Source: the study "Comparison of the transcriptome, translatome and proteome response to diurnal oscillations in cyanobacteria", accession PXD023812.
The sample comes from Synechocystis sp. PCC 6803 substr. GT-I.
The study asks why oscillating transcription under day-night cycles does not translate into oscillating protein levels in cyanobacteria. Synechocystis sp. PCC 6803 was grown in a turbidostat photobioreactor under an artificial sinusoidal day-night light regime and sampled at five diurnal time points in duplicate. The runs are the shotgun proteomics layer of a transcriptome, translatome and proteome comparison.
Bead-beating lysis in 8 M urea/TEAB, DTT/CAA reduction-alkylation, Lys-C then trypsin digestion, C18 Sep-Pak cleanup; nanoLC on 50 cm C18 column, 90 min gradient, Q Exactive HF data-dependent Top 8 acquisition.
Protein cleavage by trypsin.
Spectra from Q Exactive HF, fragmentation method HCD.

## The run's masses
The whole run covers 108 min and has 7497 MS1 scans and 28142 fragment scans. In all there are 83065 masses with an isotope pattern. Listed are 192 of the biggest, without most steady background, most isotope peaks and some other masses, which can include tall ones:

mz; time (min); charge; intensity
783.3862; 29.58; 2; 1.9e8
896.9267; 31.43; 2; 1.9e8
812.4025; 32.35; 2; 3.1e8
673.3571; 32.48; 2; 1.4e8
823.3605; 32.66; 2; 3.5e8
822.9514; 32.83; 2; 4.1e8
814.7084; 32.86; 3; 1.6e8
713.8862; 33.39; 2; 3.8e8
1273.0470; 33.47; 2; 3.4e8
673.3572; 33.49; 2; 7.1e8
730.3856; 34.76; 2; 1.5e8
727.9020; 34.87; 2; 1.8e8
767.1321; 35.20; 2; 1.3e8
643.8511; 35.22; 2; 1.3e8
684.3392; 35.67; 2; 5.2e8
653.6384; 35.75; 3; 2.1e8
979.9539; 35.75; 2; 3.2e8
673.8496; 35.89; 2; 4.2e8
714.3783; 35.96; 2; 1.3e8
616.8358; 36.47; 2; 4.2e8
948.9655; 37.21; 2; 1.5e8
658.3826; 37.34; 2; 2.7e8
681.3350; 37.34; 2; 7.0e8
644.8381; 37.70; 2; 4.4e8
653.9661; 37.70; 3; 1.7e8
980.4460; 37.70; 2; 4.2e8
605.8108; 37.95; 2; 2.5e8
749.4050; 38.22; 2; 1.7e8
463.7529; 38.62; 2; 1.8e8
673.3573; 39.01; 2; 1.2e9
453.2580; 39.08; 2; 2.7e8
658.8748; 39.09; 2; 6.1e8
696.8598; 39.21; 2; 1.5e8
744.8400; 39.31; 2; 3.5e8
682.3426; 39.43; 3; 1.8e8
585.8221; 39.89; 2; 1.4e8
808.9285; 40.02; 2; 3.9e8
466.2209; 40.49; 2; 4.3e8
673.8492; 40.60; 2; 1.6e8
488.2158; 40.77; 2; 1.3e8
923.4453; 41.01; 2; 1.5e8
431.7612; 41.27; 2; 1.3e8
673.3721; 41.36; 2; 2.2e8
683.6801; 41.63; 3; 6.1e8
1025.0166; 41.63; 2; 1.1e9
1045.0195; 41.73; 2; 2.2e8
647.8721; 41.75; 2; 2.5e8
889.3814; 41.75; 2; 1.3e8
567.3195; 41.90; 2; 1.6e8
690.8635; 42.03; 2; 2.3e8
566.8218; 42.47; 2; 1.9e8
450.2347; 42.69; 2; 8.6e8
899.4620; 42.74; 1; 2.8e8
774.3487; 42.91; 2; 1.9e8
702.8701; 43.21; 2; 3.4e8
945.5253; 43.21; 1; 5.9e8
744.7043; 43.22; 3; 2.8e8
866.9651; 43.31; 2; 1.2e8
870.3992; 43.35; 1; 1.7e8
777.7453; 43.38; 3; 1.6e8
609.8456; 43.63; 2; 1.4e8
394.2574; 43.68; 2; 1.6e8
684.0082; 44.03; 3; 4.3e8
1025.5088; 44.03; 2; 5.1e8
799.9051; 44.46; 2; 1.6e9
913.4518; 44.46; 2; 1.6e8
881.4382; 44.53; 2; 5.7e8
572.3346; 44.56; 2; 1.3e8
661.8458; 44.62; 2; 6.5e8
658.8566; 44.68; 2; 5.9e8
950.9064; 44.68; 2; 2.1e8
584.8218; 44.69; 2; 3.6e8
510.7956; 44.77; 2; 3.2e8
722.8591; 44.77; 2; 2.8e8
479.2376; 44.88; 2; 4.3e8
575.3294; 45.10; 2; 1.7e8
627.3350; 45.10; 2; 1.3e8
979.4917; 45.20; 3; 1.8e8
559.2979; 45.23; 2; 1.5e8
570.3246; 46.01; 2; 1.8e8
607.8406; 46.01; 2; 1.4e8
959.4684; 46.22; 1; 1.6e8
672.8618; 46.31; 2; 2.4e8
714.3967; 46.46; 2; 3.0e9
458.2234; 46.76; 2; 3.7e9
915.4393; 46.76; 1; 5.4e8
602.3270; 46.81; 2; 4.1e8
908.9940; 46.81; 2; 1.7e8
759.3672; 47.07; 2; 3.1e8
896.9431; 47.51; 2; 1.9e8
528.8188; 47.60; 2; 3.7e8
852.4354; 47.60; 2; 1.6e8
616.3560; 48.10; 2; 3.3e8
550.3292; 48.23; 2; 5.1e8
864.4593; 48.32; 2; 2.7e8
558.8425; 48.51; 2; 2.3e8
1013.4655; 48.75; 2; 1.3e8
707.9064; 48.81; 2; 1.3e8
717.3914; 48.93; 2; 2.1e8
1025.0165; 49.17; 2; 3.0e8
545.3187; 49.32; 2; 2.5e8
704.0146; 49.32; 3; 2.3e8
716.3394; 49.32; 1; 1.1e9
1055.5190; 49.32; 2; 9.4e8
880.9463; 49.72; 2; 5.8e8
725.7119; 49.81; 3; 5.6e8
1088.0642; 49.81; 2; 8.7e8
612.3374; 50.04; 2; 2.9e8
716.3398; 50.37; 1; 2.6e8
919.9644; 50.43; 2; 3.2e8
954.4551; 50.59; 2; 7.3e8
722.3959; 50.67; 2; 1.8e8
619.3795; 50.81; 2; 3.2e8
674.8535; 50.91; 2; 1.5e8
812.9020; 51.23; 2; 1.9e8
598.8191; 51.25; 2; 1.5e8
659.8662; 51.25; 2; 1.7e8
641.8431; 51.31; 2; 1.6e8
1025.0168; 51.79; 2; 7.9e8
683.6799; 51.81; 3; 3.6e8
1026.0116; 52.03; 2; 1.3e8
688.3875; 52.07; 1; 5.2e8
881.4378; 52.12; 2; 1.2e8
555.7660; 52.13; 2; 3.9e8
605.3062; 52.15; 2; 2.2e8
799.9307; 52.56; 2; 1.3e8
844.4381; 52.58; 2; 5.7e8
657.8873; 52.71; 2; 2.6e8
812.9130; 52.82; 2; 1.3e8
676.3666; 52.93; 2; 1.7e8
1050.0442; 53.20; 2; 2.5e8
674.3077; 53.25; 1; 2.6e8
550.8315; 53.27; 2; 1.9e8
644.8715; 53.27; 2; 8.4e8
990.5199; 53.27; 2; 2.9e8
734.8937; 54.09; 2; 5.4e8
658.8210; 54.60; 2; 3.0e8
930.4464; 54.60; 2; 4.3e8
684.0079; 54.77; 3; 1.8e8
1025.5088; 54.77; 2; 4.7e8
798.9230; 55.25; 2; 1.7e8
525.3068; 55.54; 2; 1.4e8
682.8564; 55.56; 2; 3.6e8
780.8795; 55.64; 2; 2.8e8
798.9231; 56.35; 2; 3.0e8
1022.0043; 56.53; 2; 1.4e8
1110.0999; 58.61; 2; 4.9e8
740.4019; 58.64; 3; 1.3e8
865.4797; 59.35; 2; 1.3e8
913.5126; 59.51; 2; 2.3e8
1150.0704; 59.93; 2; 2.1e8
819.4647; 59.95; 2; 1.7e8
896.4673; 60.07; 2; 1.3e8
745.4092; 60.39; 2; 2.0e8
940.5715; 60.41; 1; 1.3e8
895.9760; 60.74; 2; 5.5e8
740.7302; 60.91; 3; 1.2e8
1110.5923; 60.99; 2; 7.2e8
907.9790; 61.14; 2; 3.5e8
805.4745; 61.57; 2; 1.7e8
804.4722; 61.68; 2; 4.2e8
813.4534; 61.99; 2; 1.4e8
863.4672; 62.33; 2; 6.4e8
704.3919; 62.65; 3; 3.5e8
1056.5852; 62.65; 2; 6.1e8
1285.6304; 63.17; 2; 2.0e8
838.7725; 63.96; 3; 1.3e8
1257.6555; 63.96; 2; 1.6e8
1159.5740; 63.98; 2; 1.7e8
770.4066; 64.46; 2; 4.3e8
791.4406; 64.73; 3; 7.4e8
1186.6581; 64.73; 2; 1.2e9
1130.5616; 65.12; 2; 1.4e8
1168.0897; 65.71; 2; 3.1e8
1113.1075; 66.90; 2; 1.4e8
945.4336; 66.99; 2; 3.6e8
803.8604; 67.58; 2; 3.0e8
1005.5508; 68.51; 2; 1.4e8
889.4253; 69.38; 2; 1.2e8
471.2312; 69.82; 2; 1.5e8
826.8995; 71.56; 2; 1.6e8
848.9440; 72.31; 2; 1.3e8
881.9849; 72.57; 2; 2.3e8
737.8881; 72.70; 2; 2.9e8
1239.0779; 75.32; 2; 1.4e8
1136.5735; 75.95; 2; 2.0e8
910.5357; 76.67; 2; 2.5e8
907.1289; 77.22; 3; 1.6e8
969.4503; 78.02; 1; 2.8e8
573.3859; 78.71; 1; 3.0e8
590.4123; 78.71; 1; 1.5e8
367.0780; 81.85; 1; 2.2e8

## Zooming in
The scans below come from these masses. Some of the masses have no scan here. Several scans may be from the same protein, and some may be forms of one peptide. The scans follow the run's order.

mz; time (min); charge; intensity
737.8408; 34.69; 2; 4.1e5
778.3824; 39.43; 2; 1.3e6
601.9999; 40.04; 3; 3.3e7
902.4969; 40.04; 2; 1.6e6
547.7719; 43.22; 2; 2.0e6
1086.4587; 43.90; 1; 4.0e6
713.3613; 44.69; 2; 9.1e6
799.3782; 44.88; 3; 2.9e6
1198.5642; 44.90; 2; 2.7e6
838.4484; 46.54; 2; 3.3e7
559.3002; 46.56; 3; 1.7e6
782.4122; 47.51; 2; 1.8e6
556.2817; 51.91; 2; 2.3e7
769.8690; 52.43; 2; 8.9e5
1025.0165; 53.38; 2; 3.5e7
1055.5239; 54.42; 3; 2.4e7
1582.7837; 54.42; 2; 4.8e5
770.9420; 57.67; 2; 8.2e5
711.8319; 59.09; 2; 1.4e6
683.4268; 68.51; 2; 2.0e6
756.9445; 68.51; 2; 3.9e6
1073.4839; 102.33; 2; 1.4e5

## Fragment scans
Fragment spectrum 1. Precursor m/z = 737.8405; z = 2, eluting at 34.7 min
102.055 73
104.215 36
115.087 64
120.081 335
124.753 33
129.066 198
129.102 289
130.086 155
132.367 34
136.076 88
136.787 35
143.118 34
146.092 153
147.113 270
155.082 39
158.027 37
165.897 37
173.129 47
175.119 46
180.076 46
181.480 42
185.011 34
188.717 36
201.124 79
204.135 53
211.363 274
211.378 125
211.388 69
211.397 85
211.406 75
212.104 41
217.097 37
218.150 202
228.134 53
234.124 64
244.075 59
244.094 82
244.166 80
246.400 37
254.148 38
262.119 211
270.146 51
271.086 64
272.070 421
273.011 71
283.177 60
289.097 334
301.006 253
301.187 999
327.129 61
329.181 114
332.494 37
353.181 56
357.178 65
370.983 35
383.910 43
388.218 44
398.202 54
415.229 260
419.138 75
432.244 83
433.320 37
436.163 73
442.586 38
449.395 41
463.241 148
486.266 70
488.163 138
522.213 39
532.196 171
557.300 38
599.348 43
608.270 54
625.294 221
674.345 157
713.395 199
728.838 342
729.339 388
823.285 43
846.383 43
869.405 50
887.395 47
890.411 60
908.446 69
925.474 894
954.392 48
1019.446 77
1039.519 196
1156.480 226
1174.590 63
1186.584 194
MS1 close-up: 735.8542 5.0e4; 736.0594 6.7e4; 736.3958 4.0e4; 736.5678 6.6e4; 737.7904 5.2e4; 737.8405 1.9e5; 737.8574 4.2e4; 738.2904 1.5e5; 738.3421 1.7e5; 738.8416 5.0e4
Interpreted peaks: 120.08 is immonium F; 129.10 is y1-H2O; 130.09 is y1-NH3; 147.11 is y1; 155.08 is internal-PG; 204.14 is y2; 212.10 is internal-NP; 228.13 is internal-NL; 234.12 is internal-FN-CO; 262.12 is internal-FN; 271.09 is b2-H2O; 272.07 is b2-NH3; 283.18 is y3-H2O; 289.10 is b2; 301.19 is y3; 327.13 is internal-NPD; 398.20 is y4-NH3; 415.23 is y4; 419.14 is b3-NH3; 436.16 is b3; 463.24 is y9 2+; 486.27 is y5; 532.20 is b4-H2O; 599.35 is y6; 625.29 is internal-PDNLAN; 713.40 is y7; 728.84 is parent-H2O 2+; 729.34 is parent-H2O 2+ isotope; 908.45 is y9-NH3; 925.47 is y9; 1039.52 is y10; 1156.48 is b10-H2O; 1186.58 is y11
Possible sequences:
* QC[Carbamidomethyl]FNPDNLANPGK, secure
Protein: Glycolate oxidase subunit GlcD (glcD, Q55124)

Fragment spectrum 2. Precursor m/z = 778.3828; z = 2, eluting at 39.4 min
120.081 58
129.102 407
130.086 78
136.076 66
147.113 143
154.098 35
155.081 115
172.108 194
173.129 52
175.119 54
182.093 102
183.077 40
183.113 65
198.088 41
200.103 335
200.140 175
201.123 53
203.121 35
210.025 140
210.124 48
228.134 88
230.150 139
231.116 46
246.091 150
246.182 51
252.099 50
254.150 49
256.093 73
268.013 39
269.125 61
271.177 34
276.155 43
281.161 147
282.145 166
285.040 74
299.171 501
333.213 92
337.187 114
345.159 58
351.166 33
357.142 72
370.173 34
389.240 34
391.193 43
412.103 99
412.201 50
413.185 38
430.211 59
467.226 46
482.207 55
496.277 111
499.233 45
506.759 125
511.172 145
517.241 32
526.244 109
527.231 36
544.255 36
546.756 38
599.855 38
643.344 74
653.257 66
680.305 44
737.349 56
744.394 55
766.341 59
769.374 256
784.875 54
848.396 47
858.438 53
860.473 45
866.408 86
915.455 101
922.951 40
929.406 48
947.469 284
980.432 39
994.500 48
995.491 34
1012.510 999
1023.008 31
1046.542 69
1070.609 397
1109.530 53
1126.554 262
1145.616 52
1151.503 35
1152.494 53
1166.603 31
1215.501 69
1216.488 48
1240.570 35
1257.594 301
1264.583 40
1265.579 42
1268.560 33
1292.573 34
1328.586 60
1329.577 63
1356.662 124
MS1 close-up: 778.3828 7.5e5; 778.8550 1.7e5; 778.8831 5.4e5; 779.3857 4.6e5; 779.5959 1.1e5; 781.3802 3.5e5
Interpreted peaks: 120.08 is immonium F; 129.10 is y1-H2O; 130.09 is y1-NH3; 136.08 is immonium Y; 147.11 is y1; 155.08 is internal-PG; 172.11 is a2; 182.09 is b2-H2O; 183.08 is b2-NH3; 200.10 is b2; 203.12 is internal-VM-CO; 231.12 is internal-VM; 246.09 is internal-MN; 246.18 is y2; 269.13 is internal-NPG; 271.18 is a3; 281.16 is b3-H2O; 282.15 is b3-NH3; 299.17 is b3; 333.21 is y3; 345.16 is internal-VMN; 370.17 is internal-PGNT; 412.20 is b4-H2O; 413.19 is b4-NH3; 430.21 is b4; 496.28 is y4; 506.76 is y9 2+; 517.24 is internal-PGNTF; 526.24 is b5-H2O; 527.23 is b5-NH3; 544.26 is b5; 643.34 is y5; 680.31 is internal-PGNTFY; 744.39 is y6; 769.37 is parent-H2O 2+; 858.44 is y7; 915.46 is y8; 994.50 is y9-H2O; 995.49 is y9-NH3; 1012.51 is y9; 1109.53 is y10-NH3; 1126.55 is y10; 1240.57 is y11-NH3; 1257.59 is y11; 1292.57 is b12-H2O; 1356.66 is y12
Possible sequences:
* QAVMNPGNTFYSVK, secure
Protein: Chaperone protein DnaK2 (dnaK2, P22358)

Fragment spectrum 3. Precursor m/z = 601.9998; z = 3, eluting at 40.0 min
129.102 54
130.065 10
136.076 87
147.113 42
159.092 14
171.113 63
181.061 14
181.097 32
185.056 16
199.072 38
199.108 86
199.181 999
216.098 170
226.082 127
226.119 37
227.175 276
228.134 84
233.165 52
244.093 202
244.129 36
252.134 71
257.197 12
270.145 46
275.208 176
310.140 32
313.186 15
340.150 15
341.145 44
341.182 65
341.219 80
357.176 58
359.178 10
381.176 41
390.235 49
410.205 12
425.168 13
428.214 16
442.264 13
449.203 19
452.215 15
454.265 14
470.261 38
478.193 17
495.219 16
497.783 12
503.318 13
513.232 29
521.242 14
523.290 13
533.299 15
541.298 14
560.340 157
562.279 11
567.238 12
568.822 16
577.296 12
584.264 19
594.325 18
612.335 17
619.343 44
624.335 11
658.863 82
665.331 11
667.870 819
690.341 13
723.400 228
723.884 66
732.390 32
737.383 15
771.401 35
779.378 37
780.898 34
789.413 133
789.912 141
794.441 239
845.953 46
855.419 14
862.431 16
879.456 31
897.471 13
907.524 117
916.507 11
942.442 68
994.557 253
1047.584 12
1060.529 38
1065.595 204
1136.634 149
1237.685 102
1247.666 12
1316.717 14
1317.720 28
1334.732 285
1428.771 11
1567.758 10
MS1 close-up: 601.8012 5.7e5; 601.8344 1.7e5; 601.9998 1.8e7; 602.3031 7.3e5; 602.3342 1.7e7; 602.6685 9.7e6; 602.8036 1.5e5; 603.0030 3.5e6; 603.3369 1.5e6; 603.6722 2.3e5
Interpreted peaks: 129.10 is y1-H2O; 136.08 is immonium Y; 147.11 is y1; 171.11 is internal-GL; 181.10 is internal-PT-H2O; 199.11 is internal-PT; 199.18 is a2; 216.10 is internal-NE-CO; 226.08 is internal-NE-H2O; 227.18 is b2; 228.13 is internal-IN; 244.09 is internal-NE; 244.13 is internal-DK; 252.13 is internal-PTA-H2O; 257.20 is y2-H2O; 270.15 is internal-PTA; 275.21 is y2; 341.15 is internal-NEP; 341.18 is internal-PTAA; 341.22 is b3; 357.18 is internal-INE; 390.24 is y3; 428.21 is internal-PTAAS; 442.26 is a4; 449.20 is internal-YGLD; 454.27 is y8 2+; 470.26 is b4; 497.78 is y9 2+; 503.32 is y4; 533.30 is y10 2+; 541.30 is internal-PTAASL; 560.34 is y5; 568.82 is y11 2+; 619.34 is y12 2+; 658.86 is y13-H2O 2+; 667.87 is y13 2+; 723.40 is y6; 723.88 is y14-NH3 2+; 732.39 is y14 2+; 780.90 is y15-NH3 2+; 789.41 is y15 2+; 789.91 is y15 2+ isotope; 794.44 is y7; 845.95 is y16 2+; 879.46 is b9-H2O; 897.47 is b9; 907.52 is y8; 994.56 is y9; 1047.58 is y10-H2O; 1065.60 is y10; 1136.63 is y11; 1237.69 is y12; 1316.72 is y13-H2O; 1334.73 is y13
Possible sequences:
* IINEPTAASLAYGLDKK, secure
Protein: Chaperone protein DnaK2 (dnaK2, P22358)

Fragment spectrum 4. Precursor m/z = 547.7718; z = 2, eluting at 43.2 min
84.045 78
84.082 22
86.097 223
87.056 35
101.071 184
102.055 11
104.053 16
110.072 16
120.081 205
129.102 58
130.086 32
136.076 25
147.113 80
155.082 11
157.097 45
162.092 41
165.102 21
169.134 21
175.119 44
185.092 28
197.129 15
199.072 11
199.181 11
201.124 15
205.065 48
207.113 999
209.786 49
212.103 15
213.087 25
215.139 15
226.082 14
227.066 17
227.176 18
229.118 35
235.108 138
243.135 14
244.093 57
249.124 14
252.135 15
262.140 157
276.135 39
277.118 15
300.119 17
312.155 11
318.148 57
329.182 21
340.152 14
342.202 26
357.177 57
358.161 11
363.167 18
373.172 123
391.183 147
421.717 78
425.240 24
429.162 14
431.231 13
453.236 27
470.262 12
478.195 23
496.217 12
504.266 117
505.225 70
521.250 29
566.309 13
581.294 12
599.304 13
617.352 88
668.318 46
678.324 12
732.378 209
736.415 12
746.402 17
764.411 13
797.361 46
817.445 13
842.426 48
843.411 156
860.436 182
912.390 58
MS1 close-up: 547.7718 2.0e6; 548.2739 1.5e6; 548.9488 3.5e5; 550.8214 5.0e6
Interpreted peaks: 84.05 is immonium E-H2O; 84.08 is immonium K-NH3; 86.10 is immonium L/I; 101.07 is immonium Q; 102.06 is immonium E; 120.08 is immonium F; 129.10 is y1-H2O; 130.09 is y1-NH3; 147.11 is y1; 199.18 is internal-LI-CO; 201.12 is internal-DL-CO; 207.11 is a2; 215.14 is internal-IE-CO; 227.18 is internal-LI; 229.12 is internal-DL; 235.11 is b2; 243.14 is internal-IE; 244.09 is internal-QD; 262.14 is y2; 276.14 is internal-FQ; 340.15 is internal-IED-H2O; 342.20 is internal-DLI; 357.18 is internal-QDL; 358.16 is internal-IED; 363.17 is b3; 373.17 is y3-H2O; 391.18 is y3; 421.72 is y7-H2O 2+; 470.26 is internal-QDLI; 478.20 is b4; 504.27 is y4; 617.35 is y5; 732.38 is y6; 842.43 is y7-H2O; 843.41 is y7-NH3; 860.44 is y7
Possible sequences:
* SFQDLIEDK, secure
Protein: Uncharacterized protein (slr5126, Q6ZEK4)

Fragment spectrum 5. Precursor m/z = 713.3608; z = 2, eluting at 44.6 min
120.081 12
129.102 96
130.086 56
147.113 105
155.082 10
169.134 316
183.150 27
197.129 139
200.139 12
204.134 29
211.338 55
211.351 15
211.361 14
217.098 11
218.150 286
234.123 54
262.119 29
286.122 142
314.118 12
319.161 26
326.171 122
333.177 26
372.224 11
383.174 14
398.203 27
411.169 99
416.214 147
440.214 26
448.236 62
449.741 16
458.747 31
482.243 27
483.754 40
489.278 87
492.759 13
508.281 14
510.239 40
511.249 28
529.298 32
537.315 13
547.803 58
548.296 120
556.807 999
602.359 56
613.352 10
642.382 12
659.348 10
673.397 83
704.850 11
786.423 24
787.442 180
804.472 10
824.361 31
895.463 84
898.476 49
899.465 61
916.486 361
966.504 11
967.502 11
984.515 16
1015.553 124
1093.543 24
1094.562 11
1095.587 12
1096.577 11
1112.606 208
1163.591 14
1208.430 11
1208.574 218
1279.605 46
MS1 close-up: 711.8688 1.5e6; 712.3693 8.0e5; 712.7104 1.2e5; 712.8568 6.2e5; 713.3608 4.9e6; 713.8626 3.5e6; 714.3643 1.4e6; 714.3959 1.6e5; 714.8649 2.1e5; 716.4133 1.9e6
Interpreted peaks: 129.10 is y1-H2O; 130.09 is y1-NH3; 147.11 is y1; 169.13 is internal-PV-CO; 197.13 is internal-PV; 200.14 is y2-H2O; 218.15 is y2; 286.12 is a3; 314.12 is b3; 326.17 is internal-PVE; 333.18 is y3; 383.17 is a4; 411.17 is b4; 440.21 is internal-PVEN; 449.74 is y8-H2O 2+; 458.75 is y8 2+; 482.24 is a5; 489.28 is y4; 508.28 is y9 2+; 510.24 is b5; 511.25 is internal-PVENA; 547.80 is y10-H2O 2+; 548.30 is y10-NH3 2+; 556.81 is y10 2+; 602.36 is y5; 613.35 is y11 2+; 673.40 is y6; 704.85 is parent-NH3 2+; 787.44 is y7; 824.36 is b8; 898.48 is y8-H2O; 899.47 is y8-NH3; 916.49 is y8; 1015.55 is y9; 1093.54 is b10; 1095.59 is y10-NH3; 1112.61 is y10; 1208.57 is b11; 1279.61 is b12
Possible sequences:
* C[Pyro-carbamidomethyl]GIPVENAIRDAK, favoured
Protein: Chaperone protein DnaK2 (dnaK2, P22358), if the peptide is right

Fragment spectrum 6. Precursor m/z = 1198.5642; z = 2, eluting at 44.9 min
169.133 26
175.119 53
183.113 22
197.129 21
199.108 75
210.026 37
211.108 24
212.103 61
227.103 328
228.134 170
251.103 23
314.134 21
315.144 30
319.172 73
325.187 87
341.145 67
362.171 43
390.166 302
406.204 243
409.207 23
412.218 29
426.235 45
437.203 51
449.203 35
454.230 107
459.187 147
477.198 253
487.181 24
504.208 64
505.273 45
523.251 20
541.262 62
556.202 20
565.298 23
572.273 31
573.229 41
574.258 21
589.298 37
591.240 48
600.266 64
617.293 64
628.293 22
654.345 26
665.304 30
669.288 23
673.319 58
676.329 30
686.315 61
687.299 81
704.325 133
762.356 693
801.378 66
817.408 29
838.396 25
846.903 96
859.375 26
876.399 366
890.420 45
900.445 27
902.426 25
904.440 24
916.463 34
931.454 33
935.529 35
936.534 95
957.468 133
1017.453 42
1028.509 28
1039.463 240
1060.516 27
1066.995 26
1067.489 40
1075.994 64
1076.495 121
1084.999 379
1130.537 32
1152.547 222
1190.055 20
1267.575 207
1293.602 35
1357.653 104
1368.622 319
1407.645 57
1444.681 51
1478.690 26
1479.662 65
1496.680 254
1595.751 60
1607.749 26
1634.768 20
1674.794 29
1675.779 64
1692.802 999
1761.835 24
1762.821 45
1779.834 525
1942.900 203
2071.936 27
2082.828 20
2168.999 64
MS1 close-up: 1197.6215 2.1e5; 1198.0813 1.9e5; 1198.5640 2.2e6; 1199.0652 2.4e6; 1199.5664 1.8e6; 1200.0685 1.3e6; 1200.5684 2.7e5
Interpreted peaks: 169.13 is internal-PV-CO; 175.12 is y1; 197.13 is internal-PV; 199.11 is internal-PE-CO; 211.11 is b2-NH3; 212.10 is internal-NP; 227.10 is internal-PE; 228.13 is b2; 251.10 is internal-YS; 319.17 is y3; 325.19 is b3; 341.15 is internal-NPE; 390.17 is internal-PEY; 406.20 is y4; 412.22 is internal-SPVQ; 426.24 is a4; 437.20 is b4-NH3; 454.23 is b4; 477.20 is internal-PEYS; 504.21 is internal-NPEY; 505.27 is y5; 541.26 is internal-PVQTD; 589.30 is a5; 600.27 is b5-NH3; 617.29 is b5; 654.35 is internal-PVQTDL; 665.30 is y6; 673.32 is internal-PEYSPV; 676.33 is a6; 686.32 is b6-H2O; 687.30 is b6-NH3; 704.33 is b6; 762.36 is y7; 801.38 is b7; 838.40 is y15-NH3 2+; 846.90 is y15 2+; 859.38 is y8-NH3; 876.40 is y8; 890.42 is y16 2+; 900.45 is b8; 1028.51 is b9; 1039.46 is y9; 1075.99 is y19-H2O 2+; 1076.50 is y19-NH3 2+; 1085.00 is y19 2+; 1152.55 is y10; 1190.06 is parent-NH3 2+; 1267.58 is y11; 1357.65 is b12; 1368.62 is y12; 1479.66 is y13-NH3; 1496.68 is y13; 1595.75 is y14; 1634.77 is b14; 1674.79 is y15-H2O; 1675.78 is y15-NH3; 1692.80 is y15; 1761.84 is y16-H2O; 1762.82 is y16-NH3; 1779.83 is y16; 1942.90 is y17; 2071.94 is y18; 2169.00 is y19
Possible sequences:
* INPEYSPVQTDLYNPC[Carbamidomethyl]VSGSR, secure
Protein: Carboxyaminopropylagmatine decarboxylase (sll0873, P73562)

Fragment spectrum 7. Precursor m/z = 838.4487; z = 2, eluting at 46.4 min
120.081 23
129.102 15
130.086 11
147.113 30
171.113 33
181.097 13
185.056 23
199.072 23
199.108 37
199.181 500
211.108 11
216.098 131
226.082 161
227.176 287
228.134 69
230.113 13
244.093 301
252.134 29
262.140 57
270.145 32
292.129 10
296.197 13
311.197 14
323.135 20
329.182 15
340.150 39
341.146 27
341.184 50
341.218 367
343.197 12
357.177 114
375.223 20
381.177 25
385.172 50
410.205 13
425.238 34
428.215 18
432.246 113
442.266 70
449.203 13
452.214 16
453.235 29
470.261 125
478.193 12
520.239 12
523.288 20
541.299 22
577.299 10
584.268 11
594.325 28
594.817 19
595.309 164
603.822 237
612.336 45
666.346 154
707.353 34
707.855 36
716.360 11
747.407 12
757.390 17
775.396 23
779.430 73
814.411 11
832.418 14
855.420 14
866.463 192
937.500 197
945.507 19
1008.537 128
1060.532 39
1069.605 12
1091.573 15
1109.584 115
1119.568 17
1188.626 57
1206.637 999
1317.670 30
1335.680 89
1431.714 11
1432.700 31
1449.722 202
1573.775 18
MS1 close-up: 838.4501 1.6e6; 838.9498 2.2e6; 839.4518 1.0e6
Compared with scan 3, the neutral mass is about 128.09 Da lighter. Recurring here: scan 3's b2, b3, b4 and y1. Shifted by that mass: scan 3's y3 to 262.14 (y2 here), y4 to 375.22 (y3 here), y5 to 432.25 (y4 here), y6 to 595.31 (y5 here), y7 to 666.35 (y6 here).
Interpreted peaks: 129.10 is y1-H2O; 130.09 is y1-NH3; 147.11 is y1; 171.11 is internal-GL; 181.10 is internal-PT-H2O; 199.11 is internal-PT; 199.18 is a2; 216.10 is internal-NE-CO; 226.08 is internal-NE-H2O; 227.18 is b2; 228.13 is internal-IN; 230.11 is internal-AAS; 244.09 is internal-NE; 252.13 is internal-PTA-H2O; 262.14 is y2; 270.15 is internal-PTA; 292.13 is internal-AYG; 323.14 is internal-NEP-H2O; 341.15 is internal-NEP; 341.18 is internal-PTAA; 341.22 is b3; 343.20 is internal-AASL; 357.18 is internal-INE; 375.22 is y3; 428.22 is internal-PTAAS; 432.25 is y4; 442.27 is a4; 449.20 is internal-YGLD; 453.24 is b4-NH3; 470.26 is b4; 541.30 is internal-PTAASL; 577.30 is y5-H2O; 594.82 is y12-H2O 2+; 595.31 is y5; 603.82 is y12 2+; 666.35 is y6; 716.36 is y14-H2O 2+; 779.43 is y7; 866.46 is y8; 937.50 is y9; 1008.54 is y10; 1091.57 is y11-H2O; 1109.58 is y11; 1188.63 is y12-H2O; 1206.64 is y12; 1317.67 is y13-H2O; 1335.68 is y13; 1431.71 is y14-H2O; 1432.70 is y14-NH3; 1449.72 is y14
Possible sequences:
* IINEPTAASLAYGLDK, secure
Protein: Chaperone protein DnaK2 (dnaK2, P22358)

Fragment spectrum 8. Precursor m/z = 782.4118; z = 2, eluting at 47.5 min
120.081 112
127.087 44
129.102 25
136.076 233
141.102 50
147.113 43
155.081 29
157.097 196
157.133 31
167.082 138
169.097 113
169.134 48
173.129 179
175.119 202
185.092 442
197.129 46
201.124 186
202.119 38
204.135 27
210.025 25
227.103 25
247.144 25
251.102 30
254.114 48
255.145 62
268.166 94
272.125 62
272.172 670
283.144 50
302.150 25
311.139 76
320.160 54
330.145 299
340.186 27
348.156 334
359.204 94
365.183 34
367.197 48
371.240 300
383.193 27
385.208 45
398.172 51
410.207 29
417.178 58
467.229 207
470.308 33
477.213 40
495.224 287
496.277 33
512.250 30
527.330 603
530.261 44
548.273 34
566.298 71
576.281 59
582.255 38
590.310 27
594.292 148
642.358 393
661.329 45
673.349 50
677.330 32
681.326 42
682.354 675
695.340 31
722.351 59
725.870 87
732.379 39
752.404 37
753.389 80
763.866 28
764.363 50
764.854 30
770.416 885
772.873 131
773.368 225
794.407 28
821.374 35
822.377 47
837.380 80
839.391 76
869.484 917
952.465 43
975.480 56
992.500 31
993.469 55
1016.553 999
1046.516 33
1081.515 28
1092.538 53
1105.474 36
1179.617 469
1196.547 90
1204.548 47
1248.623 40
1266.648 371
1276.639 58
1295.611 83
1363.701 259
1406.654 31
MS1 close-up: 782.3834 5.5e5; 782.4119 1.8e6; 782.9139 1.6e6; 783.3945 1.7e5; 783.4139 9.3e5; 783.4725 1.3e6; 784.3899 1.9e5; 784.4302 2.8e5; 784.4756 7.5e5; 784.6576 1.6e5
Interpreted peaks: 120.08 is immonium F; 129.10 is internal-GV-CO; 136.08 is immonium Y; 157.10 is internal-GV; 167.08 is internal-SP-H2O; 169.13 is internal-VP-CO; 173.13 is a2; 175.12 is y1; 185.09 is internal-SP; 197.13 is internal-VP; 201.12 is b2; 247.14 is internal-FV; 251.10 is internal-SY; 254.11 is internal-SPS-H2O; 255.15 is y2-NH3; 272.13 is internal-SPS; 272.17 is y2; 283.14 is internal-YF-CO; 311.14 is internal-YF; 330.15 is internal-PSY-H2O; 348.16 is internal-PSY; 367.20 is b4-H2O; 371.24 is y3; 385.21 is b4; 398.17 is internal-SYF; 410.21 is internal-YFV; 470.31 is y4; 495.22 is internal-PSYF; 527.33 is y5; 530.26 is b5-H2O; 548.27 is b5; 590.31 is y10 2+; 594.29 is internal-PSYFV; 642.36 is y6; 673.35 is y12-H2O 2+; 677.33 is b6-H2O; 682.35 is y12 2+; 695.34 is b6; 722.35 is internal-PSYFVQ; 725.87 is y13 2+; 752.40 is y7-H2O; 753.39 is y7-NH3; 770.42 is y7; 794.41 is b7; 869.48 is y8; 1016.55 is y9; 1179.62 is y10; 1266.65 is y11; 1363.70 is y12
Possible sequences:
* LSPSYFVQDGVVPR, secure
Protein: Glycolate oxidase subunit GlcD (glcD, Q55124)

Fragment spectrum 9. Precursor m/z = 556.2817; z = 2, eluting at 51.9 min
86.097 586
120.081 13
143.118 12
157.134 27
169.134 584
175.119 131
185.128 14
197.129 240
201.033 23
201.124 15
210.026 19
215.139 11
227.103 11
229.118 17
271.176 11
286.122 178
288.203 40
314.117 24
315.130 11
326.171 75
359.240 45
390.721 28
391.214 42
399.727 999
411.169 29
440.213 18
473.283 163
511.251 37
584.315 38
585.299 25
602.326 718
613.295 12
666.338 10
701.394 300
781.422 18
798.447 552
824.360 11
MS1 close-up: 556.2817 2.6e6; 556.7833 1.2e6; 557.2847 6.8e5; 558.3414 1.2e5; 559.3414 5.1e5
Interpreted peaks: 86.10 is immonium L/I; 157.13 is internal-AI-CO; 169.13 is internal-PV-CO; 175.12 is y1; 185.13 is internal-AI; 197.13 is internal-PV; 201.03 is b2; 201.12 is internal-VE-CO; 229.12 is internal-VE; 271.18 is y2-NH3; 286.12 is a3; 288.20 is y2; 314.12 is b3; 315.13 is internal-ENA; 326.17 is internal-PVE; 359.24 is y3; 390.72 is y7-H2O 2+; 391.21 is y7-NH3 2+; 399.73 is y7 2+; 411.17 is b4; 440.21 is internal-PVEN; 473.28 is y4; 511.25 is internal-PVENA; 584.32 is y5-H2O; 585.30 is y5-NH3; 602.33 is y5; 701.39 is y6; 781.42 is y7-NH3; 798.45 is y7; 824.36 is b8
Possible sequences:
* C[Pyro-carbamidomethyl]GIPVENAIR, favoured
Protein: Chaperone protein DnaK2 (dnaK2, P22358), if the peptide is right

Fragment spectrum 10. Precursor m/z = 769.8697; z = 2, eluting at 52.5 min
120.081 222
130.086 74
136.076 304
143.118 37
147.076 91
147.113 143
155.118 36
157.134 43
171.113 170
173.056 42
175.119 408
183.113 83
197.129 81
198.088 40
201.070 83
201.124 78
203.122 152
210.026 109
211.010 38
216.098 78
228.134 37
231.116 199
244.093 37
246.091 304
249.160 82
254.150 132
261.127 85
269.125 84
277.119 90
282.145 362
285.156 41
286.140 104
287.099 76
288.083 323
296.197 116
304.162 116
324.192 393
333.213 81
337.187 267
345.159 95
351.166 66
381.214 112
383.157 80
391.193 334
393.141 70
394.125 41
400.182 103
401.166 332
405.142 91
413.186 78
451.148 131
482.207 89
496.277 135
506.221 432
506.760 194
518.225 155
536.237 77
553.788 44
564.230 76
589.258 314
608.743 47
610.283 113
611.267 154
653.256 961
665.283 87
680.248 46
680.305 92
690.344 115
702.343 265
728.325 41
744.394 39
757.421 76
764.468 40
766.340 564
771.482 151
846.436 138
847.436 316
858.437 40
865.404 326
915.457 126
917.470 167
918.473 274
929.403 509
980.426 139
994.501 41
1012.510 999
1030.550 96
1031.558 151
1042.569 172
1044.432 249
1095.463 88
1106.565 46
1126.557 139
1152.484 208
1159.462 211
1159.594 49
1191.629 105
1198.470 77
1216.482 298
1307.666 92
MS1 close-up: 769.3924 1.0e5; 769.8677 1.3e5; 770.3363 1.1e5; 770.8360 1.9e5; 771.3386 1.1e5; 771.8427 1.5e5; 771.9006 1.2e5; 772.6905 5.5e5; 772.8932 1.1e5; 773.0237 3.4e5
Relative to scan 2, the neutral mass is about 17.03 Da lighter. Recurring here: scan 2's y3, y4, y6, y7, y8, y9, y9 2+ and y10. Moved by the same mass: that scan's b3 to 282.15, b4 to 413.19.
Interpreted peaks: 120.08 is immonium F; 130.09 is y1-NH3; 136.08 is immonium Y; 147.11 is y1; 254.15 is a3; 282.15 is b3; 333.21 is y3; 413.19 is b4; 496.28 is y4; 506.76 is y9 2+; 744.39 is y6; 858.44 is y7; 915.46 is y8; 994.50 is y9-H2O; 1012.51 is y9; 1126.56 is y10
Possible sequences:
* [Gln->pyro-Glu]-QAVMNPGNTFYSVK, secure
Protein: Chaperone protein DnaK2 (dnaK2, P22358)
Probably co-isolated: VMFELAGVSEEVAR, charge 2, m/z 768.89; its peaks: 175.12 is y1; 231.12 is b2; 690.34 is y6; 846.44 is y8; 847.44 is b8; 917.47 is y9; 1030.55 is y10; 1159.59 is y11

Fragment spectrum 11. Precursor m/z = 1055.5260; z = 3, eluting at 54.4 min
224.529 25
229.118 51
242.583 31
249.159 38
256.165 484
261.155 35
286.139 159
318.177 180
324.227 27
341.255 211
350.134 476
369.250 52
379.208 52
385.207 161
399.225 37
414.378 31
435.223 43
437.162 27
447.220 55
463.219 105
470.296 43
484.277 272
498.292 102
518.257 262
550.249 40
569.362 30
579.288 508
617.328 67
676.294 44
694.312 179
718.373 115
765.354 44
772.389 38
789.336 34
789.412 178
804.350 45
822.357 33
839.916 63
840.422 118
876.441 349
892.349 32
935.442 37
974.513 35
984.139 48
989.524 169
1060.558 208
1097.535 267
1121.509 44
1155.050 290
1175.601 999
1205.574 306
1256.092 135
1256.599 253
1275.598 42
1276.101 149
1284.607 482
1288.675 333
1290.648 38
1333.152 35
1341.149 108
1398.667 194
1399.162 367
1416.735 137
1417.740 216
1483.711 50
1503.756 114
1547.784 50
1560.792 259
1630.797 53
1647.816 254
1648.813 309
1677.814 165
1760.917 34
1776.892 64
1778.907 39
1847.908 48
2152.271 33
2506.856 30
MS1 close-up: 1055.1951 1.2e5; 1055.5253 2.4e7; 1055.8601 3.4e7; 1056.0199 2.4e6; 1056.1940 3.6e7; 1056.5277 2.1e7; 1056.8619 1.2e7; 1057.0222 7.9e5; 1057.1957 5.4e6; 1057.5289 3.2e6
Interpreted peaks: 229.12 is internal-ID; 256.17 is b3; 286.14 is internal-GID; 341.26 is a4; 369.25 is b4; 379.21 is y3; 385.21 is internal-VGID; 399.23 is internal-GIDL; 484.28 is b5; 579.29 is y5; 676.29 is y6-H2O; 694.31 is y6; 765.35 is y7; 1097.54 is y21 2+; 1155.05 is y22 2+; 1175.60 is y11; 1205.57 is y23 2+; 1256.09 is y24 2+; 1256.60 is y24 2+ isotope; 1275.60 is y25-H2O 2+; 1276.10 is y25-NH3 2+; 1284.61 is y25 2+; 1341.15 is y26 2+; 1398.67 is y27 2+; 1399.16 is y27 2+ isotope; 1417.74 is y14; 1483.71 is y29 2+; 1677.81 is y16; 1776.89 is y17; 1847.91 is y18
Possible sequences:
* VVGIDLGTTN[Deamidated]SC[Carbamidomethyl]VAVMEGGKPTVIAN[Deamidated]AEGFR, secure
Protein: Chaperone protein DnaK2 (dnaK2, P22358)

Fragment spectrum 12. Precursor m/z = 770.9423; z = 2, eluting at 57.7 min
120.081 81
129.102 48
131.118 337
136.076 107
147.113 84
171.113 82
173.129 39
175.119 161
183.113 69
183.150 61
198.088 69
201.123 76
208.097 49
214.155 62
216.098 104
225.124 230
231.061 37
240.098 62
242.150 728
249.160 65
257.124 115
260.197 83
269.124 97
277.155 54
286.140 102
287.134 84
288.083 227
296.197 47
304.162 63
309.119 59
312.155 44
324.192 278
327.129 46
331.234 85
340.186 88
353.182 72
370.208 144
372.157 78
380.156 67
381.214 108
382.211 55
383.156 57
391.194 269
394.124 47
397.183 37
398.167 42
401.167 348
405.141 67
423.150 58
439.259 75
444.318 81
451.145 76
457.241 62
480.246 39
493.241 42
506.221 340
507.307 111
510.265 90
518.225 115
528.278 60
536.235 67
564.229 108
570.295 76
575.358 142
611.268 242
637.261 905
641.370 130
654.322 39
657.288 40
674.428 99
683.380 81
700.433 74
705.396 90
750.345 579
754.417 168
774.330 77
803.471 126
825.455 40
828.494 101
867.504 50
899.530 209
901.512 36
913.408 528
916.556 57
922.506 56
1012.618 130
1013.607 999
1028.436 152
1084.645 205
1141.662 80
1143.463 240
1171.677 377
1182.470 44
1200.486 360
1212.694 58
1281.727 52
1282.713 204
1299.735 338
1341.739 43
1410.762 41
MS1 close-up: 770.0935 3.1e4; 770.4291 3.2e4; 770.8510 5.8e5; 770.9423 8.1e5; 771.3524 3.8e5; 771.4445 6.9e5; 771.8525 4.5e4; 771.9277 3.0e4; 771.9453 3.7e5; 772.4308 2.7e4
Interpreted peaks: 129.10 is y1-H2O; 147.11 is y1; 214.16 is a2; 225.12 is b2-NH3; 242.15 is b2; 260.20 is y2; 269.12 is internal-QSA-H2O; 287.13 is internal-QSA; 331.23 is y3; 340.19 is internal-PIE; 353.18 is b3-NH3; 370.21 is b3; 439.26 is internal-PIEV; 444.32 is y4; 457.24 is b4; 507.31 is y9 2+; 510.27 is b5-H2O; 528.28 is b5; 570.30 is internal-PIEVM; 575.36 is y5; 641.37 is y12-H2O 2+; 674.43 is y6; 683.38 is internal-PIEVML; 705.40 is y13-H2O 2+; 803.47 is y7; 899.53 is y8-NH3; 916.56 is y8; 1013.61 is y9; 1084.65 is y10; 1171.68 is y11; 1281.73 is y12-H2O; 1282.71 is y12-NH3; 1299.74 is y12; 1410.76 is y13-NH3
Possible sequences:
* LQQSAPIEVMLALK, secure
Protein: Carboxyaminopropylagmatine decarboxylase (sll0873, P73562)

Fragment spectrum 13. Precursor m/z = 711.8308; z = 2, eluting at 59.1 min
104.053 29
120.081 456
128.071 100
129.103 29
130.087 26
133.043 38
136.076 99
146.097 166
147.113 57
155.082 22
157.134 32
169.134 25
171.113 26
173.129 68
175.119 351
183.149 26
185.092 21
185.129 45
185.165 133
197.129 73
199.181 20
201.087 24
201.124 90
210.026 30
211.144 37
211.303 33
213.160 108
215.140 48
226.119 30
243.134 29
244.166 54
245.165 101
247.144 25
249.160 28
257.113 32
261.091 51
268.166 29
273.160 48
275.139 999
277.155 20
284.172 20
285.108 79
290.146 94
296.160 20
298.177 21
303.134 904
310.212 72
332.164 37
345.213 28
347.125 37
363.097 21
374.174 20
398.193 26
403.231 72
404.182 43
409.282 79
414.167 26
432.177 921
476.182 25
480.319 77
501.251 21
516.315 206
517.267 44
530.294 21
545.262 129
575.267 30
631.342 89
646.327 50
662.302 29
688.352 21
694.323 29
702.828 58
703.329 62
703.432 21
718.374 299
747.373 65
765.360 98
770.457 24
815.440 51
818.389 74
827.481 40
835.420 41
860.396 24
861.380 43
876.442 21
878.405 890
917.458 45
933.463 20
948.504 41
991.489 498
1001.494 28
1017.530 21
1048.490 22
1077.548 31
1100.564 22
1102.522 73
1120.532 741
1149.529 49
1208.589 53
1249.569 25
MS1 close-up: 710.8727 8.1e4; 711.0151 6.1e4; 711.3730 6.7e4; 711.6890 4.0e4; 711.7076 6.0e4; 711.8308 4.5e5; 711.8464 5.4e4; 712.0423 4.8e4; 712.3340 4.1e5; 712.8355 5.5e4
Interpreted peaks: 120.08 is immonium F; 133.04 is immonium C(cam); 146.10 is a1; 175.12 is y1; 215.14 is internal-EI-CO; 243.13 is internal-EI; 275.14 is a2; 290.15 is y2; 303.13 is b2; 363.10 is internal-C[Carbamidomethyl]SD; 403.23 is y3; 404.18 is a3; 414.17 is b3-H2O; 432.18 is b3; 476.18 is internal-IC[Carbamidomethyl]SD; 516.32 is y4; 517.27 is a4; 545.26 is b4; 631.34 is y5; 702.83 is parent-H2O 2+; 703.33 is parent-H2O 2+ isotope; 718.37 is y6; 860.40 is y7-H2O; 861.38 is y7-NH3; 878.41 is y7; 991.49 is y8; 1102.52 is y9-H2O; 1120.53 is y9; 1249.57 is y10
Possible sequences:
* [Delta:H(2)C(2)]-FEEIC[Carbamidomethyl]SDLIDR, probable
Protein: Chaperone protein DnaK2 (dnaK2, P22358)

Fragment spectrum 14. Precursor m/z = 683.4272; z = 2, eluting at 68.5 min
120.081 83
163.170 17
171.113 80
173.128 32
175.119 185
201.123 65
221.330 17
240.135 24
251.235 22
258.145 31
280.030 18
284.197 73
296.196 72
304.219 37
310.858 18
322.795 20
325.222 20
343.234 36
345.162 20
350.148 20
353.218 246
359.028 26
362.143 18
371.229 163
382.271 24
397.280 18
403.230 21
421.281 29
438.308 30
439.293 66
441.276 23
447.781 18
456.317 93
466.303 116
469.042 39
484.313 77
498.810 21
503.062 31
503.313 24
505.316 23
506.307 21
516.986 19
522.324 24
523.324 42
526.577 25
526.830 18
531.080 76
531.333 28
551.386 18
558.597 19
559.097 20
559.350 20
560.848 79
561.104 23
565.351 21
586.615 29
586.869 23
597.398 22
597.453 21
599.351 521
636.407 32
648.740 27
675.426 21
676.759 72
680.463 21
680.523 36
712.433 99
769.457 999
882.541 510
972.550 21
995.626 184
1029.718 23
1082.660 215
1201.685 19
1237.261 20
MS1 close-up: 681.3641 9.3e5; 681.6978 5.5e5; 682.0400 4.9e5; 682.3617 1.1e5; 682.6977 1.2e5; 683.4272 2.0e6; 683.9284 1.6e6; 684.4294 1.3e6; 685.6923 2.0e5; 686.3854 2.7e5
Interpreted peaks: 171.11 is b2; 173.13 is internal-LS-CO; 175.12 is y1; 201.12 is internal-LS; 240.14 is internal-GLS-H2O; 258.15 is internal-GLS; 284.20 is b3; 343.23 is a4; 353.22 is b4-H2O; 371.23 is b4; 397.28 is internal-LLGI; 403.23 is y3; 456.32 is a5; 466.30 is b5-H2O; 484.31 is b5; 597.40 is b6; 599.35 is y5; 636.41 is b7-H2O; 712.43 is y6; 769.46 is y7; 882.54 is y8; 995.63 is y9; 1082.66 is y10
Possible sequences:
* LGLSLLGIPVLDR, secure
Protein: Arginine--tRNA ligase (argS, Q55486)

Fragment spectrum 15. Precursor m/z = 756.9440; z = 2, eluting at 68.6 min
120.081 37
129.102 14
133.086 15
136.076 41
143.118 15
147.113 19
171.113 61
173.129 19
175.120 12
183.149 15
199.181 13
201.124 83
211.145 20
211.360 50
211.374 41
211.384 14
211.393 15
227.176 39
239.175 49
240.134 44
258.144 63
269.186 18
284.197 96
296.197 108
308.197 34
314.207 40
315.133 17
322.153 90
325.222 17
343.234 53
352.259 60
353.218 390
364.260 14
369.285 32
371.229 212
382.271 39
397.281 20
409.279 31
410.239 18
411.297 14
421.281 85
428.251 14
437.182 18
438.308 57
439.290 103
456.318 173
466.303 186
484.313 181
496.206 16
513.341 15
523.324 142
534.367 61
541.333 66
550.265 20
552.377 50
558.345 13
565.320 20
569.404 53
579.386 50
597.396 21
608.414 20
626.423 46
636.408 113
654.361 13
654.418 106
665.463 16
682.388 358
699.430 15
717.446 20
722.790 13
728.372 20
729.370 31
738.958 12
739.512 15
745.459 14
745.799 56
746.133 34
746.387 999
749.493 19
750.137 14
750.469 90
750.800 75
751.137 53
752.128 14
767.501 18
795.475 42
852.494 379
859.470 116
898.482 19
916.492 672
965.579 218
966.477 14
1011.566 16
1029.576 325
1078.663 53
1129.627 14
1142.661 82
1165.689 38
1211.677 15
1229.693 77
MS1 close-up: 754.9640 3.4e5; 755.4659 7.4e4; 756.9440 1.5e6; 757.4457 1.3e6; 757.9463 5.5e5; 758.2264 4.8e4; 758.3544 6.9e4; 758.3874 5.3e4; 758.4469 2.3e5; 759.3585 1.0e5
Relative to scan 14, the neutral mass is about 147.03 Da heavier. The peaks in common include scan 14's b2, b3, b4, b5 and b6. Shifted by that mass: that scan's y1 to 322.15 (y2 here), y3 to 550.27 (y4 here), y5 to 746.39 (y6 here), y6 to 859.47 (y7 here), y7 to 916.49 (y8 here).
Interpreted peaks: 143.12 is a2; 171.11 is b2; 173.13 is internal-LS-CO; 183.15 is internal-IP-CO; 199.18 is internal-LL-CO; 201.12 is internal-LS; 211.15 is internal-IP; 227.18 is internal-LL; 240.13 is internal-GLS-H2O; 258.14 is internal-GLS; 284.20 is b3; 296.20 is internal-LSL-H2O; 314.21 is internal-LSL; 322.15 is y2; 343.23 is a4; 353.22 is b4-H2O; 371.23 is b4; 397.28 is internal-LLGI; 437.18 is y3; 456.32 is a5; 466.30 is b5-H2O; 484.31 is b5; 550.27 is y4; 569.40 is a6; 579.39 is b6-H2O; 597.40 is b6; 626.42 is a7; 636.41 is b7-H2O; 654.42 is b7; 682.39 is y6-CH4SO; 728.37 is y6-H2O; 739.51 is a8; 746.39 is y6; 749.49 is b8-H2O; 767.50 is b8; 795.48 is y7-CH4SO; 852.49 is y8-CH4SO; 859.47 is y7; 898.48 is y8-H2O; 916.49 is y8; 965.58 is y9-CH4SO; 1011.57 is y9-H2O; 1029.58 is y9; 1078.66 is y10-CH4SO; 1142.66 is y10; 1165.69 is y11-CH4SO; 1211.68 is y11-H2O; 1229.69 is y11
Possible sequences:
* LGLSLLGIPVLDRM[Oxidation], secure
Protein: Arginine--tRNA ligase (argS, Q55486)

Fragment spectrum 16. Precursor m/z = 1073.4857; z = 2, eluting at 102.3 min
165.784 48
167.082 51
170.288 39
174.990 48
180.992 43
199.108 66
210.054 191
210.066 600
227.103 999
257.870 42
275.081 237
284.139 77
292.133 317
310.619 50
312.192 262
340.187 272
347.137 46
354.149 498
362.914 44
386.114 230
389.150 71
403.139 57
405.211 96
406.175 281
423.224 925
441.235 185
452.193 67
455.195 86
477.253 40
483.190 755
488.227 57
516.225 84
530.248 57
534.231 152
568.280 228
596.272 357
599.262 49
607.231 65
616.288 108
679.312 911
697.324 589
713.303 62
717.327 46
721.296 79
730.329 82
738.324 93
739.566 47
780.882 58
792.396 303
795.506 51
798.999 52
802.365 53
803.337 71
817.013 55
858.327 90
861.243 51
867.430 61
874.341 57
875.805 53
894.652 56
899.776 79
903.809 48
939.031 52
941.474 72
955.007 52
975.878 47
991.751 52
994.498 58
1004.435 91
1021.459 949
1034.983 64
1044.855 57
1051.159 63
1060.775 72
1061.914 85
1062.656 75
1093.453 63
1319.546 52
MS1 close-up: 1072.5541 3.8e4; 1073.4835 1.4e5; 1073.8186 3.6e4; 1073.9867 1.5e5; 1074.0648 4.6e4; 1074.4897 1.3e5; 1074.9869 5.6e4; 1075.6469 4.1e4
Interpreted peaks: 199.11 is internal-PE-CO; 227.10 is internal-PE; 275.08 is internal-NC[Carbamidomethyl]; 284.14 is internal-PW; 292.13 is y2; 340.19 is internal-LPE; 354.15 is b3; 389.15 is y3-NH3; 403.14 is internal-QNC[Carbamidomethyl]; 406.18 is y3; 441.24 is internal-PEIT; 455.20 is a4; 483.19 is b4; 488.23 is internal-PWGF; 516.23 is y4-H2O; 534.23 is y4; 568.28 is a5; 596.27 is b5; 616.29 is internal-PWGFQ; 679.31 is b6-H2O; 697.32 is b6; 721.30 is y6-NH3; 730.33 is internal-PWGFQN; 738.32 is y6; 792.40 is b7-H2O; 867.43 is b8; 1004.44 is y8-NH3; 1021.46 is y8; 1319.55 is y11-NH3
Possible sequences:
* C[Pyro-carbamidomethyl]LPEITLGEEPWGFQNC[Carbamidomethyl]L, favoured
Protein: Uncharacterized protein (slr5126, Q6ZEK4), if the peptide is right

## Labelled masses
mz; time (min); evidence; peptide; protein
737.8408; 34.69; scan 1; QC[Carbamidomethyl]FNPDNLANPGK; glcD
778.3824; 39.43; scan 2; QAVMNPGNTFYSVK; dnaK2
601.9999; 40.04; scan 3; IINEPTAASLAYGLDKK; dnaK2
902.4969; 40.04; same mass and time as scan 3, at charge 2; IINEPTAASLAYGLDKK; dnaK2
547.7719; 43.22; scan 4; SFQDLIEDK; Uncharacterized protein (Q6ZEK4)
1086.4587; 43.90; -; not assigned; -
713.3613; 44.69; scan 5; C[Pyro-carbamidomethyl]GIPVENAIRDAK (uncertain); dnaK2, if the peptide is right
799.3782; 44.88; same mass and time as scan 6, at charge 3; INPEYSPVQTDLYNPC[Carbamidomethyl]VSGSR; sll0873
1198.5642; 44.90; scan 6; INPEYSPVQTDLYNPC[Carbamidomethyl]VSGSR; sll0873
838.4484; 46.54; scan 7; IINEPTAASLAYGLDK; dnaK2
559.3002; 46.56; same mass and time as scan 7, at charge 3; IINEPTAASLAYGLDK; dnaK2
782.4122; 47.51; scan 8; LSPSYFVQDGVVPR; glcD
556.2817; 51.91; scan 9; C[Pyro-carbamidomethyl]GIPVENAIR (uncertain); dnaK2, if the peptide is right
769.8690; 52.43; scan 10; [Gln->pyro-Glu]-QAVMNPGNTFYSVK; dnaK2
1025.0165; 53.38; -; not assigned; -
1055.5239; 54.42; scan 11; VVGIDLGTTN[Deamidated]SC[Carbamidomethyl]VAVMEGGKPTVIAN[Deamidated]AEGFR; dnaK2
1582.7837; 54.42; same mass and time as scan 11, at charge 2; VVGIDLGTTN[Deamidated]SC[Carbamidomethyl]VAVMEGGKPTVIAN[Deamidated]AEGFR; dnaK2
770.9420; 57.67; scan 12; LQQSAPIEVMLALK; sll0873
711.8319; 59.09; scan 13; [Delta:H(2)C(2)]-FEEIC[Carbamidomethyl]SDLIDR; dnaK2
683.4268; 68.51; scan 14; LGLSLLGIPVLDR; argS
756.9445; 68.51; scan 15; LGLSLLGIPVLDRM[Oxidation]; argS
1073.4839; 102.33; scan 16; C[Pyro-carbamidomethyl]LPEITLGEEPWGFQNC[Carbamidomethyl]L (uncertain); Uncharacterized protein (Q6ZEK4), if the peptide is right

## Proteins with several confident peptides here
- Scans 1 and 8: 2 peptides of Glycolate oxidase subunit GlcD (glcD, Q55124). These scans cover residues 340-353 and 451-463 of its 492 residues.
- Scans 2, 3, 7, 10, 11 and 13: 5 peptides of Chaperone protein DnaK2 (dnaK2, P22358). These scans cover residues 4-34, 57-70, 168-184 and 300-310 of its 636 residues. Scans 5 and 9 may belong here too.
- Scans 6 and 12: 2 peptides of Carboxyaminopropylagmatine decarboxylase (sll0873, P73562). These scans cover residues 39-52 and 137-157 of its 387 residues.
- Scans 14 and 15: 2 peptides of Arginine--tRNA ligase (argS, Q55486). These scans cover residues 571-584 of its 584 residues.